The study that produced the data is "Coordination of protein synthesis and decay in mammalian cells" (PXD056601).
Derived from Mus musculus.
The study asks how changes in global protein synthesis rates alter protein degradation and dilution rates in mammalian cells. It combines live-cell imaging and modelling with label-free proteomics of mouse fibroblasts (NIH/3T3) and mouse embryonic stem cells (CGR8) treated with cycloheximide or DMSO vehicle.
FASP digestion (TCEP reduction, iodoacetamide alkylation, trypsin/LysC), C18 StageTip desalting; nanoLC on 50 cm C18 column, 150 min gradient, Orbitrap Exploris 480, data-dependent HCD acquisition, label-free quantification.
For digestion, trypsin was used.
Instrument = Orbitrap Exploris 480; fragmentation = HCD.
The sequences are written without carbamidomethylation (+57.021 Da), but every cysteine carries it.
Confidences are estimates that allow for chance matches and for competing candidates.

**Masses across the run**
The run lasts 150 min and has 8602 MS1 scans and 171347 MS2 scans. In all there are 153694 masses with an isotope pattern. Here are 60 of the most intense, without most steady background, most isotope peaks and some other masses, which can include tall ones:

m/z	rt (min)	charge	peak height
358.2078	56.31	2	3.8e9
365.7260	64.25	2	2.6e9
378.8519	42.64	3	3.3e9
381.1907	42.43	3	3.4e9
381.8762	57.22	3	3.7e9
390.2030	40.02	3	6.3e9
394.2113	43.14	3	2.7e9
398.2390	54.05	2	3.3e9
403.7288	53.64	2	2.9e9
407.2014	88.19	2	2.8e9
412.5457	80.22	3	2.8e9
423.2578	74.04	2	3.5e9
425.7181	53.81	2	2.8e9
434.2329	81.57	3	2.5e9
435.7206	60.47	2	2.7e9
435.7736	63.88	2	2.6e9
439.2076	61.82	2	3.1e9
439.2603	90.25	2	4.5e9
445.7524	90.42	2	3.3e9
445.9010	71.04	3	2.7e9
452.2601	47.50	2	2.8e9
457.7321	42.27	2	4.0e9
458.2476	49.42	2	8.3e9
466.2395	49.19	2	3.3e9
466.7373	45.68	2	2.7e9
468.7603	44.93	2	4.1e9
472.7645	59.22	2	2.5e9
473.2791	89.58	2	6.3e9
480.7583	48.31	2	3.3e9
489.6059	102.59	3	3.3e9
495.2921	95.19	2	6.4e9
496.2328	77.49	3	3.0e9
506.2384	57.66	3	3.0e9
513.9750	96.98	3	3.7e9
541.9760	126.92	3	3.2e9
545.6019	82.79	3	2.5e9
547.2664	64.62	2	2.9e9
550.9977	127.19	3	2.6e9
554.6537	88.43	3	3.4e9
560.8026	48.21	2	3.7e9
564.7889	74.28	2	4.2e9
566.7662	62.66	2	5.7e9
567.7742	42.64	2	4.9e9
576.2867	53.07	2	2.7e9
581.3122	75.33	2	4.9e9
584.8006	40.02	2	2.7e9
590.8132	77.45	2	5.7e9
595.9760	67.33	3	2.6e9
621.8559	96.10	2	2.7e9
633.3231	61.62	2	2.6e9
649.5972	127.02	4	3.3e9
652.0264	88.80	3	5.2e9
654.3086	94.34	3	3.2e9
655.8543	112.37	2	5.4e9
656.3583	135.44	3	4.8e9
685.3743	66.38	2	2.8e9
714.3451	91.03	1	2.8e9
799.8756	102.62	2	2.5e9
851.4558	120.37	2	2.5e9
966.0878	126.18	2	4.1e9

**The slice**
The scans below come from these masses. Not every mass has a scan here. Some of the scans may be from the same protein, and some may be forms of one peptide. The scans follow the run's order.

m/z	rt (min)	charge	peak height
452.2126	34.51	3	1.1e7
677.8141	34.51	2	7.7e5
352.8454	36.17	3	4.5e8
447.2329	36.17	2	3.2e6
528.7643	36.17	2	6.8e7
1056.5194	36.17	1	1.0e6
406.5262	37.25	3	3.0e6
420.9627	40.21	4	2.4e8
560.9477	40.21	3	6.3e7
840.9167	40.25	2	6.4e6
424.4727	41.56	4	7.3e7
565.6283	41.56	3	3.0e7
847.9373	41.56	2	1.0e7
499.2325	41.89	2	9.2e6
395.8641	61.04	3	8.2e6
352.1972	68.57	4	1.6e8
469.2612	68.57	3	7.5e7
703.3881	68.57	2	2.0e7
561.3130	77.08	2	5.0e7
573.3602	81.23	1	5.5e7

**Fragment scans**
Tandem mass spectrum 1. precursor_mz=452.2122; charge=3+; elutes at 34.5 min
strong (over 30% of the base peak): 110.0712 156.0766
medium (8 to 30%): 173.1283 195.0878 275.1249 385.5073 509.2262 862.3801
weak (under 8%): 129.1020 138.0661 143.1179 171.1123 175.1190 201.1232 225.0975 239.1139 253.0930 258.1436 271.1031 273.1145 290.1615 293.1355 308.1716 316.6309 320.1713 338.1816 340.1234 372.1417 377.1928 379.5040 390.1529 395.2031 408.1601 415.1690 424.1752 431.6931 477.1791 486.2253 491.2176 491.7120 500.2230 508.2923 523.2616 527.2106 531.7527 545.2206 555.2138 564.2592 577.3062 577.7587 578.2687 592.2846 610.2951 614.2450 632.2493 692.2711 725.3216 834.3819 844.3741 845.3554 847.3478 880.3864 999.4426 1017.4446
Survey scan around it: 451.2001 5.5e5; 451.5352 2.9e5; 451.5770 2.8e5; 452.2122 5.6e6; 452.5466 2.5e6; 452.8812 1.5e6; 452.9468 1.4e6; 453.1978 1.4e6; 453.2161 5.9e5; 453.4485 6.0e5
Assignments:
- 156.0766: y1 +H
- 293.1355: y2 +H
- 408.1601: y3 +D
- 545.2206: y4 +H
- 273.1145: y4++
- 632.2493: y5 +S
- 316.6309: y5++
- 847.3478: y7 +SQ
- 424.1752: y7++
- 1017.4446: y9 +GL
- 509.2262: y9++
- 577.7587: y10++ +H
- 385.5073: y10+++
- 201.1232: b2 +SL
- 338.1816: b3 +H
- 395.2031: b4 +G
- 508.2923: b5 +L
- 531.7527: b10++
- 138.0661: y1-H2O
- 275.1249: y2-H2O
- 390.1529: y3-H2O
- 527.2106: y4-H2O
- 614.2450: y5-H2O
- 372.1417: y6-NH3++
- 415.1690: y7-H2O++
- 999.4426: y9-H2O
- 500.2230: y9-H2O++
- 320.1713: b3-H2O
- 377.1928: b4-H2O
- 577.3062: b6-H2O
- 173.1283: a2
- 143.1179: int. GL-CO
- 171.1123: int. GL
- 195.0878: int. HG
- 225.0975: int. SH
- 253.0930: int. HD
- 258.1436: int. GLS
- 308.1716: int. LHG
- 340.1234: int. SHD
- 110.0712: immonium H
ID: SLHGLSQSHDHH
Match probability: 99%

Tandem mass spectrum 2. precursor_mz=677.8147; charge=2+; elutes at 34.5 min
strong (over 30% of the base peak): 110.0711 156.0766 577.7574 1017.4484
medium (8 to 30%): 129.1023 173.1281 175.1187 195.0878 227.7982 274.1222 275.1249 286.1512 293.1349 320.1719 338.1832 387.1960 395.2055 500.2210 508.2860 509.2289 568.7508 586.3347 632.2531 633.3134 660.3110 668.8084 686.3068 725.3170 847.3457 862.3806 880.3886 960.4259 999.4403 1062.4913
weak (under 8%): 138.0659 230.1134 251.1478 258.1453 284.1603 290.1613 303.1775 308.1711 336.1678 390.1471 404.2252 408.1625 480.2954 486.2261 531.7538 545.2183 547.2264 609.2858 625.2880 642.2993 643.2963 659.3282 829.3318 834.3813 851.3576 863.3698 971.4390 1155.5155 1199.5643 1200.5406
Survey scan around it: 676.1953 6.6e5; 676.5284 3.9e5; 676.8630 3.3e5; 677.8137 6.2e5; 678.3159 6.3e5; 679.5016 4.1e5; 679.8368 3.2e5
The same neutral mass as scan 1, in a different charge state and at about the same time. Shared peaks include that scan's y2, y3, y4, y5, y7, y9, y9++ and y10++.
Assignments:
- 156.0766: y1 +H
- 293.1349: y2 +H
- 408.1625: y3 +D
- 545.2183: y4 +H
- 632.2531: y5 +S
- 847.3457: y7 +SQ
- 960.4259: y8 +L
- 1017.4484: y9 +G
- 509.2289: y9++
- 577.7574: y10++ +H
- 338.1832: b3 +SLH
- 395.2055: b4 +G
- 508.2860: b5 +L
- 1062.4913: b10
- 531.7538: b10++
- 1199.5643: b11 +H
- 138.0659: y1-H2O
- 275.1249: y2-H2O
- 390.1471: y3-H2O
- 829.3318: y7-H2O
- 999.4403: y9-H2O
- 500.2210: y9-H2O++
- 568.7508: y10-H2O++
- 625.2880: y11-H2O++
- 320.1719: b3-H2O
- 173.1281: a2
- 480.2954: a5
- 668.8084: prec-H2O++
- 195.0878: int. HG
- 251.1478: int. LH
- 258.1453: int. GLS
- 308.1711: int. LHG
- 110.0711: immonium H
ID: SLHGLSQSHDHH
Match probability: 99%

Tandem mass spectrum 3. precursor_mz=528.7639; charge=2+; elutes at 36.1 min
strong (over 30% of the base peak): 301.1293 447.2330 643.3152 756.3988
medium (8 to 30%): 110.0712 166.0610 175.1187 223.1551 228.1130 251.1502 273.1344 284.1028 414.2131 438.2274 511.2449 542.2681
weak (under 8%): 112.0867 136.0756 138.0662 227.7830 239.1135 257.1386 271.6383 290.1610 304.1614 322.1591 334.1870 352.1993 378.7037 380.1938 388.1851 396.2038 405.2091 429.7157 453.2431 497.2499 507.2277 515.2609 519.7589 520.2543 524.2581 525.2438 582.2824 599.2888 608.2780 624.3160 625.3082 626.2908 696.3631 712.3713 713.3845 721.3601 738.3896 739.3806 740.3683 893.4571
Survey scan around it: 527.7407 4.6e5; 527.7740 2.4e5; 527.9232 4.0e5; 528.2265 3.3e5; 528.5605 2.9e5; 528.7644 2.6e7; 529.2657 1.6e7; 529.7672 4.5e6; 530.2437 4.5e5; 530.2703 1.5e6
Assignments:
- 175.1187: y1 +R
- 304.1614: y2 +E
- 405.2091: y3 +T
- 542.2681: y4 +H
- 271.6383: y4++
- 643.3152: y5 +T
- 322.1591: y5++
- 756.3988: y6 +L
- 378.7037: y6++
- 893.4571: y7 +H
- 447.2330: y7++
- 301.1293: b2 +YH
- 414.2131: b3 +L
- 515.2609: b4 +T
- 388.1851: y3-NH3
- 524.2581: y4-H2O
- 525.2438: y4-NH3
- 625.3082: y5-H2O
- 626.2908: y5-NH3
- 738.3896: y6-H2O
- 438.2274: y7-H2O++
- 396.2038: b3-H2O
- 497.2499: b4-H2O
- 273.1344: a2
- 519.7589: prec-H2O++
- 520.2543: prec-NH3++
- 223.1551: int. HL-CO
- 239.1135: int. TH
- 251.1502: int. HL
- 334.1870: int. HLT-H2O
- 352.1993: int. HLT
- 453.2431: int. LTHT
- 110.0712: immonium H
- 112.0867: immonium R-NH3
- 136.0756: immonium Y
ID: YHLTHTER
Match probability: 99%

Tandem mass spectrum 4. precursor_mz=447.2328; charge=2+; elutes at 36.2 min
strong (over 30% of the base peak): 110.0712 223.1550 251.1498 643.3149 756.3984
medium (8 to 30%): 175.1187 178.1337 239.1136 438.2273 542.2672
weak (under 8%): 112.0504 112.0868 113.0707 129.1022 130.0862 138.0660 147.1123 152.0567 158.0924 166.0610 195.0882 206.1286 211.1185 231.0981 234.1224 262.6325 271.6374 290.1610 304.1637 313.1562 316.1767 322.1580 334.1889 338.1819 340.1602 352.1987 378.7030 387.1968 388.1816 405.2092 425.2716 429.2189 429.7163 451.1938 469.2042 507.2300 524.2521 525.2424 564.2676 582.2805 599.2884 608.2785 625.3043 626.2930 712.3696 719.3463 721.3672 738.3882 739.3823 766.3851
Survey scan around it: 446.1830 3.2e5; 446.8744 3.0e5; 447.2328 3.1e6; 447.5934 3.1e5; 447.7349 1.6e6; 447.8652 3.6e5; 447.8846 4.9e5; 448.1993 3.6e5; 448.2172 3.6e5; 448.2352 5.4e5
Against scan 3, the neutral mass is about 163.06 Da lighter. The two peak together, so the shorter may have broken off the longer in the ion source. Shared peaks include that scan's y2, y3, y4, y4++, y5, y5++, y6 and y6++. Moved by the same mass: that scan's b3 to 251.1498 (b2 here), b4 to 352.1987 (b3 here).
Assignments:
- 175.1187: y1 +R
- 304.1637: y2 +E
- 405.2092: y3 +T
- 542.2672: y4 +H
- 271.6374: y4++
- 643.3149: y5 +T
- 322.1580: y5++
- 756.3984: y6 +L
- 378.7030: y6++
- 251.1498: b2 +HL
- 352.1987: b3 +T
- 719.3463: b6 +HTE
- 158.0924: y1-NH3
- 387.1968: y3-H2O
- 388.1816: y3-NH3
- 524.2521: y4-H2O
- 525.2424: y4-NH3
- 262.6325: y4-H2O++
- 625.3043: y5-H2O
- 626.2930: y5-NH3
- 313.1562: y5-H2O++
- 738.3882: y6-H2O
- 334.1889: b3-H2O
- 223.1550: a2
- 438.2273: prec-H2O++
- 211.1185: int. TH-CO
- 231.0981: int. TE
- 239.1136: int. TH
- 340.1602: int. THT
- 469.2042: int. THTE
- 110.0712: immonium H
- 112.0868: immonium R-NH3
ID: HLTHTER
Match probability: 99%

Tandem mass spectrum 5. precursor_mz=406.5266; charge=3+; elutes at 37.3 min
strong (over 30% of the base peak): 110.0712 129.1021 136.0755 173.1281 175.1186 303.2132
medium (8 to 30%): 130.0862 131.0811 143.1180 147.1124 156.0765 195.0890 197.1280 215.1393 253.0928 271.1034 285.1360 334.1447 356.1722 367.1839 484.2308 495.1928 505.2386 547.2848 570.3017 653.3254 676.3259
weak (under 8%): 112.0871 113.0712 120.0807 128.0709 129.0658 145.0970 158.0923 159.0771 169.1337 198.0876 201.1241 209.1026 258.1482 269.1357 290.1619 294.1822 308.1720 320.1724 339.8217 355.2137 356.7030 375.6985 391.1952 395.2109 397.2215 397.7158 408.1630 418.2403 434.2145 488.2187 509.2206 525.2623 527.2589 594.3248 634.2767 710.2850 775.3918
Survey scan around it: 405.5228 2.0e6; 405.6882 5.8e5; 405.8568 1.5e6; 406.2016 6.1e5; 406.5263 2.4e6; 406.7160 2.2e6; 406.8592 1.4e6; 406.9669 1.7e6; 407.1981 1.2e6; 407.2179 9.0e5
Against scan 1, the neutral mass is about 137.06 Da lighter. Recurring here: scan 1's b2 and y1. Moved by the same mass, divided by the ion's charge: scan 1's y3 to 271.1034 (y2 here), y4 to 408.1630 (y3 here), y5 to 495.1928 (y4 here), y7 to 710.2850 (y6 here), y10++ to 509.2206 (y9++ here).
Assignments:
- 156.0765: y1 +H
- 271.1034: y2 +D
- 408.1630: y3 +H
- 495.1928: y4 +S
- 710.2850: y6 +SQ
- 509.2206: y9++ +HGL
- 339.8217: y9+++
- 201.1241: b2 +SL
- 253.0928: y2-H2O
- 320.1724: b3-H2O
- 173.1281: a2
- 308.1720: int. LHG
- 110.0712: immonium H
ID: SLHGLSQSHDH
Match probability: 95%

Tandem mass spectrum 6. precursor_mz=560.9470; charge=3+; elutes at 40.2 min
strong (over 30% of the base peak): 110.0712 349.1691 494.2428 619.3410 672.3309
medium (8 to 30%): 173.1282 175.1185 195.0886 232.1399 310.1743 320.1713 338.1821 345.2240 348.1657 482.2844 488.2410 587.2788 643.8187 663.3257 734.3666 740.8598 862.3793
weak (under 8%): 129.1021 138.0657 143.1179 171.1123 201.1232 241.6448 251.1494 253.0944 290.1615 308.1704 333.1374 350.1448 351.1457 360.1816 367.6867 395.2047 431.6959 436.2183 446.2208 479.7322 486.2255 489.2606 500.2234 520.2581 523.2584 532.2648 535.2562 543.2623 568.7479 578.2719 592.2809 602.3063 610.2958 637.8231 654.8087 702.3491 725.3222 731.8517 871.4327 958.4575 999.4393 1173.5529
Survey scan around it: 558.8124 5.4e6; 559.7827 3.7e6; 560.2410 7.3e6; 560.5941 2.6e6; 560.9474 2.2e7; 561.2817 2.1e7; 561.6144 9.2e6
Against scan 2, this peptide measures about 326.20 Da heavier. The peaks in common include that scan's b3 and b4. Shifted by that mass: scan 2's y1 to 482.2844 (y4 here), y2 to 619.3410 (y5 here), y3 to 734.3666 (y6 here), y4 to 871.4327 (y7 here), y5 to 958.4575 (y8 here).
Assignments:
- 175.1185: y1 +R
- 232.1399: y2 +G
- 345.2240: y3 +I
- 482.2844: y4 +H
- 241.6448: y4++
- 619.3410: y5 +H
- 310.1743: y5++
- 734.3666: y6 +D
- 367.6867: y6++
- 871.4327: y7 +H
- 436.2183: y7++
- 958.4575: y8 +S
- 479.7322: y8++
- 1173.5529: y10 +SQ
- 587.2788: y10++
- 643.8187: y11++ +L
- 672.3309: y12++ +G
- 740.8598: y13++ +H
- 494.2428: y13+++
- 201.1232: b2 +SL
- 338.1821: b3 +H
- 395.2047: b4 +G
- 578.2719: y10-H2O++
- 663.3257: y12-H2O++
- 731.8517: y13-H2O++
- 320.1713: b3-H2O
- 173.1282: a2
- 143.1179: int. GL-CO
- 171.1123: int. GL
- 195.0886: int. HG
- 251.1494: int. LH
- 253.0944: int. HD
- 308.1704: int. LHG
- 110.0712: immonium H
ID: SLHGLSQSHDHHIGR
Match probability: 99%

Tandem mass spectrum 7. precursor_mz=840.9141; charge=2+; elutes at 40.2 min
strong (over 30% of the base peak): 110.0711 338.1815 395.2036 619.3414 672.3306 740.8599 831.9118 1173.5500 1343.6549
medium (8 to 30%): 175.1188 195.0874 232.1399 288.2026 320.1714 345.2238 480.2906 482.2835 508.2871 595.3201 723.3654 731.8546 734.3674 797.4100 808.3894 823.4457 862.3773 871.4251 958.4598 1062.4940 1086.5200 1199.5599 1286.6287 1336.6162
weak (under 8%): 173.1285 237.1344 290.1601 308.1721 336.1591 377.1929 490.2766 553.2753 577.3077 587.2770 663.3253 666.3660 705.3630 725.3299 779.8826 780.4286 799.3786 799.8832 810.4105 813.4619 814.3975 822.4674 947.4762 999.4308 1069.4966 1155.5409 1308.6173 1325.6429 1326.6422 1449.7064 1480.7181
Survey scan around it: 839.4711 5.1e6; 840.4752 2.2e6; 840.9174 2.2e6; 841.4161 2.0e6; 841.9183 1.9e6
The same neutral mass as scan 6, in a different charge state and at about the same time. Recurring here: scan 6's y5, y6, y7, y8, y10, y10++, y12++ and y13++.
Assignments:
- 175.1188: y1 +R
- 232.1399: y2 +G
- 345.2238: y3 +I
- 482.2835: y4 +H
- 619.3414: y5 +H
- 734.3674: y6 +D
- 871.4251: y7 +H
- 958.4598: y8 +S
- 1086.5200: y9 +Q
- 1173.5500: y10 +S
- 587.2770: y10++
- 1286.6287: y11 +L
- 1343.6549: y12 +G
- 672.3306: y12++
- 1480.7181: y13 +H
- 740.8599: y13++
- 797.4100: y14++ +L
- 338.1815: b3 +SLH
- 395.2036: b4 +G
- 508.2871: b5 +L
- 595.3201: b6 +S
- 810.4105: b8 +QS
- 947.4762: b9 +H
- 1062.4940: b10 +D
- 1199.5599: b11 +H
- 1336.6162: b12 +H
- 1449.7064: b13 +I
- 1069.4966: y9-NH3
- 1155.5409: y10-H2O
- 1325.6429: y12-H2O
- 663.3253: y12-H2O++
- 731.8546: y13-H2O++
- 320.1714: b3-H2O
- 377.1929: b4-H2O
- 490.2766: b5-H2O
- 577.3077: b6-H2O
- 705.3630: b7-H2O
- 173.1285: a2
- 480.2906: a5
- 1308.6173: a12
- 831.9118: prec-H2O++
- 195.0874: int. HG
- 308.1721: int. LHG
- 110.0711: immonium H
- 1326.6422: y12-H2O isotope
ID: SLHGLSQSHDHHIGR
Match probability: 99%

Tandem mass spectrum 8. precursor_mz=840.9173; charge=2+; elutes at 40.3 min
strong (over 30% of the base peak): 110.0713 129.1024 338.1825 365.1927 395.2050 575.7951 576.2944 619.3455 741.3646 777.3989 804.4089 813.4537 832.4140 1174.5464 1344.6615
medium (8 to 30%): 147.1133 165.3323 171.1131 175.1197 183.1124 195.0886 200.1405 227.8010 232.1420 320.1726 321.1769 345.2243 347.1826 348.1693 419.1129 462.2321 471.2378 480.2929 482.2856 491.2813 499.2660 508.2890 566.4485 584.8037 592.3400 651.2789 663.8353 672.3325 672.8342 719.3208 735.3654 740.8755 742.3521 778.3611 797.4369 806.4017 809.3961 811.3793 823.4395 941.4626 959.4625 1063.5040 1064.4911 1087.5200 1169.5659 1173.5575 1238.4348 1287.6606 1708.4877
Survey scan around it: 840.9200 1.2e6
Same neutral mass as scan 6, in a different charge state and at about the same time. Recurring here: that scan's b4, y1, y2, y3, y4, y5, y10 and y12++.
Assignments:
- 175.1197: y1 +R
- 232.1420: y2 +G
- 345.2243: y3 +I
- 482.2856: y4 +H
- 619.3455: y5 +H
- 1173.5575: y10
- 672.3325: y12++ +GL
- 338.1825: b3 +SLH
- 395.2050: b4 +G
- 508.2890: b5 +L
- 183.1124: b2-H2O
- 320.1726: b3-H2O
- 480.2929: a5
- 832.4140: prec-NH3++
- 110.0713: immonium H
ID: SLHGLSQSHDHHIGR
Match probability: 99%

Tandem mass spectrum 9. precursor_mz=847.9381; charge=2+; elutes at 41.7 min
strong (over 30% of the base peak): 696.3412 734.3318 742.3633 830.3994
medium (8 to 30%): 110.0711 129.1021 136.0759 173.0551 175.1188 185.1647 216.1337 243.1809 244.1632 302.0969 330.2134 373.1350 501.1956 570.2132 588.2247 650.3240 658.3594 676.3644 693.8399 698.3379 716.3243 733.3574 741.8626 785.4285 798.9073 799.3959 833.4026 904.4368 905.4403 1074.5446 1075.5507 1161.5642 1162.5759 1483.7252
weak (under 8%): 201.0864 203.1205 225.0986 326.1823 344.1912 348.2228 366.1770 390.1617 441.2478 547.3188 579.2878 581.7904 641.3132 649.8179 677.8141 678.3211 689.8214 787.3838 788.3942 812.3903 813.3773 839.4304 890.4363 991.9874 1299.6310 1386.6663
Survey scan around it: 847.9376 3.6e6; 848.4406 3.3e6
Assignments:
- 175.1188: y1 +R
- 696.3412: y6
- 833.4026: y7 +H
- 904.4368: y8 +A
- 1074.5446: y10 +GI
- 1161.5642: y11 +S
- 649.8179: y12++ +H
- 741.8626: y14++ +PS
- 641.3132: y12-NH3++
- 185.1647: a2
- 839.4304: prec-NH3++
- 579.2878: int. PSHSGI
- 110.0711: immonium H
ID: VLPSHSGIAHPGHTER
Match probability: 99%

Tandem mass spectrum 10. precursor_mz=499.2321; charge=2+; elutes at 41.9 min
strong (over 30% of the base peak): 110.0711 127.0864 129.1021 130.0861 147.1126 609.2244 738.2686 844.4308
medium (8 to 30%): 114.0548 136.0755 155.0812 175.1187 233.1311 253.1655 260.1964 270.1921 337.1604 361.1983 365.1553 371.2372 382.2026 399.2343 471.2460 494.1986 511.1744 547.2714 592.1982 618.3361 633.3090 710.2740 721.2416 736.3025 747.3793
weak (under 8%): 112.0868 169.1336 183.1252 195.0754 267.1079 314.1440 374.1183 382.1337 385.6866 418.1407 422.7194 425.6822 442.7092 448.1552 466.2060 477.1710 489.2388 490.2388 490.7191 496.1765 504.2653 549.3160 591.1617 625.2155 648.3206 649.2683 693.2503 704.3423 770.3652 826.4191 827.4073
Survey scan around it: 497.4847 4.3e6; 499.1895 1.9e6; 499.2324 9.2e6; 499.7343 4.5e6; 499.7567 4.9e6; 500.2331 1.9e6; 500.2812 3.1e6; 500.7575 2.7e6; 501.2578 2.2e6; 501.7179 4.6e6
Assignments:
- 147.1126: y1 +K
- 260.1964: y2 +I
- 504.2653: y4 +DE
- 633.3090: y5 +E
- 770.3652: y6 +H
- 385.6866: y6++
- 442.7092: y7++ +N
- 114.0548: b1 +[+42.0106]-A
- 365.1553: b3 +NH
- 494.1986: b4 +E
- 609.2244: b5 +D
- 738.2686: b6 +E
- 129.1021: y1-H2O
- 130.0861: y1-NH3
- 477.1710: b4-NH3
- 592.1982: b5-NH3
- 721.2416: b6-NH3
- 337.1604: a3
- 466.2060: a4
- 710.2740: a6
- 490.7191: prec-NH3++
- 267.1079: int. HE
- 374.1183: int. EDE
- 382.1337: int. HED
- 496.1765: int. NHED
- 511.1744: int. HEDE
- 110.0711: immonium H
ID: [+42.0106]-ANHEDEIK
Match probability: 99%

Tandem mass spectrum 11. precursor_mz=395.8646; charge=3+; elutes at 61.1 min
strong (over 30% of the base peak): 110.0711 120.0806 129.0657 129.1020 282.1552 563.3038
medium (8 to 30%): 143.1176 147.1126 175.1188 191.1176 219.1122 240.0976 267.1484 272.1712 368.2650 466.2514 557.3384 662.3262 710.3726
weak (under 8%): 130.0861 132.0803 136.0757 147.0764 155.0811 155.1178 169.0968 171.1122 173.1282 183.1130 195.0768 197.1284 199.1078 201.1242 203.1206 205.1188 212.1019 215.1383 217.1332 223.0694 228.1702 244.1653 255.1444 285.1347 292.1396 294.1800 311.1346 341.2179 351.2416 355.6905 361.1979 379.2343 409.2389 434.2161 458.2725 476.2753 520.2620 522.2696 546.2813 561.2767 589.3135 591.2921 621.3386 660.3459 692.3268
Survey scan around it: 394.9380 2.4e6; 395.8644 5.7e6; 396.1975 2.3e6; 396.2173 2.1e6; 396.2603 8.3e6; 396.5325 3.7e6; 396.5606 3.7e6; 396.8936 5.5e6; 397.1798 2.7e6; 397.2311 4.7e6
Assignments:
- 175.1188: y1 +R
- 272.1712: y2 +P
- 205.1188: y3++ +H
- 466.2514: y4 +G
- 563.3038: y5 +P
- 282.1552: y5++
- 710.3726: y6 +F
- 355.6905: y6++
- 255.1444: y2-NH3
- 546.2813: y5-NH3
- 520.2620: y9-NH3++
- 240.0976: b2-H2O
- 311.1346: b3-H2O
- 155.0811: int. PG
- 191.1176: int. AF-CO
- 219.1122: int. AF
- 292.1396: int. PGH
- 110.0711: immonium H
- 120.0806: immonium F
ID: EQAFFPGHPR
Match probability: 99%

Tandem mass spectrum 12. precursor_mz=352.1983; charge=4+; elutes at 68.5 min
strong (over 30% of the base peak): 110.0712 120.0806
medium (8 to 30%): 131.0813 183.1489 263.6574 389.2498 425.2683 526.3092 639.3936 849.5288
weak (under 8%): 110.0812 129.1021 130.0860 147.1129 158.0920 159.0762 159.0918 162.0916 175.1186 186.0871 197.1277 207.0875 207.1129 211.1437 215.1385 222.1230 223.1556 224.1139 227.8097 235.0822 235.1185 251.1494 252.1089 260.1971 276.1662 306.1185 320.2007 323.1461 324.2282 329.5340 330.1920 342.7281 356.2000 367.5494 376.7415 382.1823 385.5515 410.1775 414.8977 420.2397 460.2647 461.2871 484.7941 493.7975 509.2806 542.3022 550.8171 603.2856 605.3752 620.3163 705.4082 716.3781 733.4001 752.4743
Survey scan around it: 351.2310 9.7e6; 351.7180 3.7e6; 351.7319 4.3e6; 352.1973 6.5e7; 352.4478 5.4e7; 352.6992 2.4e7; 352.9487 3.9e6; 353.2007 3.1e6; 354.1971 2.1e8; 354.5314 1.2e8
Assignments:
- 175.1186: y1 +R
- 276.1662: y2 +T
- 389.2498: y3 +L
- 526.3092: y4 +H
- 263.6574: y4++
- 639.3936: y5 +L
- 320.2007: y5++
- 752.4743: y6 +L
- 376.7415: y6++
- 849.5288: y7 +P
- 425.2683: y7++
- 493.7975: y8++ +H
- 329.5340: y8+++
- 550.8171: y9++ +N
- 367.5494: y9+++
- 420.2397: y11+++ +SA
- 158.0920: y1-NH3
- 509.2806: y4-NH3
- 484.7941: y8-H2O++
- 542.3022: y9-NH3++
- 207.1129: a2
- 131.0813: int. SA-CO
- 159.0762: int. SA
- 183.1489: int. PL-CO
- 186.0871: int. AN
- 197.1277: int. LT-H2O
- 211.1437: int. PL
- 215.1385: int. LT
- 223.1556: int. LH-CO
- 224.1139: int. NH-CO
- 235.1185: int. HP
- 251.1494: int. LH
- 252.1089: int. NH
- 323.1461: int. ANH
- 324.2282: int. PLL
- 410.1775: int. SANH
- 461.2871: int. HPLL
- 110.0712: immonium H
- 120.0806: immonium F
ID: FSANHPLLHLTR
Match probability: 99%

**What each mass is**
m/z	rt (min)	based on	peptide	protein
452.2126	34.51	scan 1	SLHGLSQSHDHH	OTTMUSG00000019138 protein (Q32MH1)
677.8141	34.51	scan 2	SLHGLSQSHDHH	OTTMUSG00000019138 protein (Q32MH1)
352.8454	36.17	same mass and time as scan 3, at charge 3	YHLTHTER	OTTMUSG00000019138 protein (Q32MH1)
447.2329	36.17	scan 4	HLTHTER	OTTMUSG00000019138 protein (Q32MH1)
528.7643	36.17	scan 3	YHLTHTER	OTTMUSG00000019138 protein (Q32MH1)
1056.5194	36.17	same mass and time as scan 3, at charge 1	YHLTHTER	OTTMUSG00000019138 protein (Q32MH1)
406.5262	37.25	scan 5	SLHGLSQSHDH	OTTMUSG00000019138 protein (Q32MH1)
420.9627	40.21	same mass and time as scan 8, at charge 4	SLHGLSQSHDHHIGR	OTTMUSG00000019138 protein (Q32MH1)
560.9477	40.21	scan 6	SLHGLSQSHDHHIGR	OTTMUSG00000019138 protein (Q32MH1)
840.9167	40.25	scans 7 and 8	SLHGLSQSHDHHIGR	OTTMUSG00000019138 protein (Q32MH1)
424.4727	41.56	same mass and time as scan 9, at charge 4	VLPSHSGIAHPGHTER	OTTMUSG00000019138 protein (Q32MH1)
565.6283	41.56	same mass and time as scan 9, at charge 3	VLPSHSGIAHPGHTER	OTTMUSG00000019138 protein (Q32MH1)
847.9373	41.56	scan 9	VLPSHSGIAHPGHTER	OTTMUSG00000019138 protein (Q32MH1)
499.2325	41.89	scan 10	[+42.0106]-ANHEDEIK	OTTMUSG00000019138 protein (Q32MH1)
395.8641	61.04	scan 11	EQAFFPGHPR	OTTMUSG00000019138 protein (Q32MH1)
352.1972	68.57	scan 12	FSANHPLLHLTR	OTTMUSG00000019138 protein (Q32MH1)
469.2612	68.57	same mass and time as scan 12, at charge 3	FSANHPLLHLTR	OTTMUSG00000019138 protein (Q32MH1)
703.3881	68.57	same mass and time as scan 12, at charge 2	FSANHPLLHLTR	OTTMUSG00000019138 protein (Q32MH1)
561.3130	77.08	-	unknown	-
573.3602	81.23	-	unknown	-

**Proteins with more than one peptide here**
- Scans 1, 2, 3, 4, 5, 6, 7, 8, 9, 10, 11 and 12: 9 peptides of OTTMUSG00000019138 protein (Gm10439, Q32MH1). These scans cover residues 2-9, 36-45, 65-76, 107-121 and 206-229 of its 433 residues.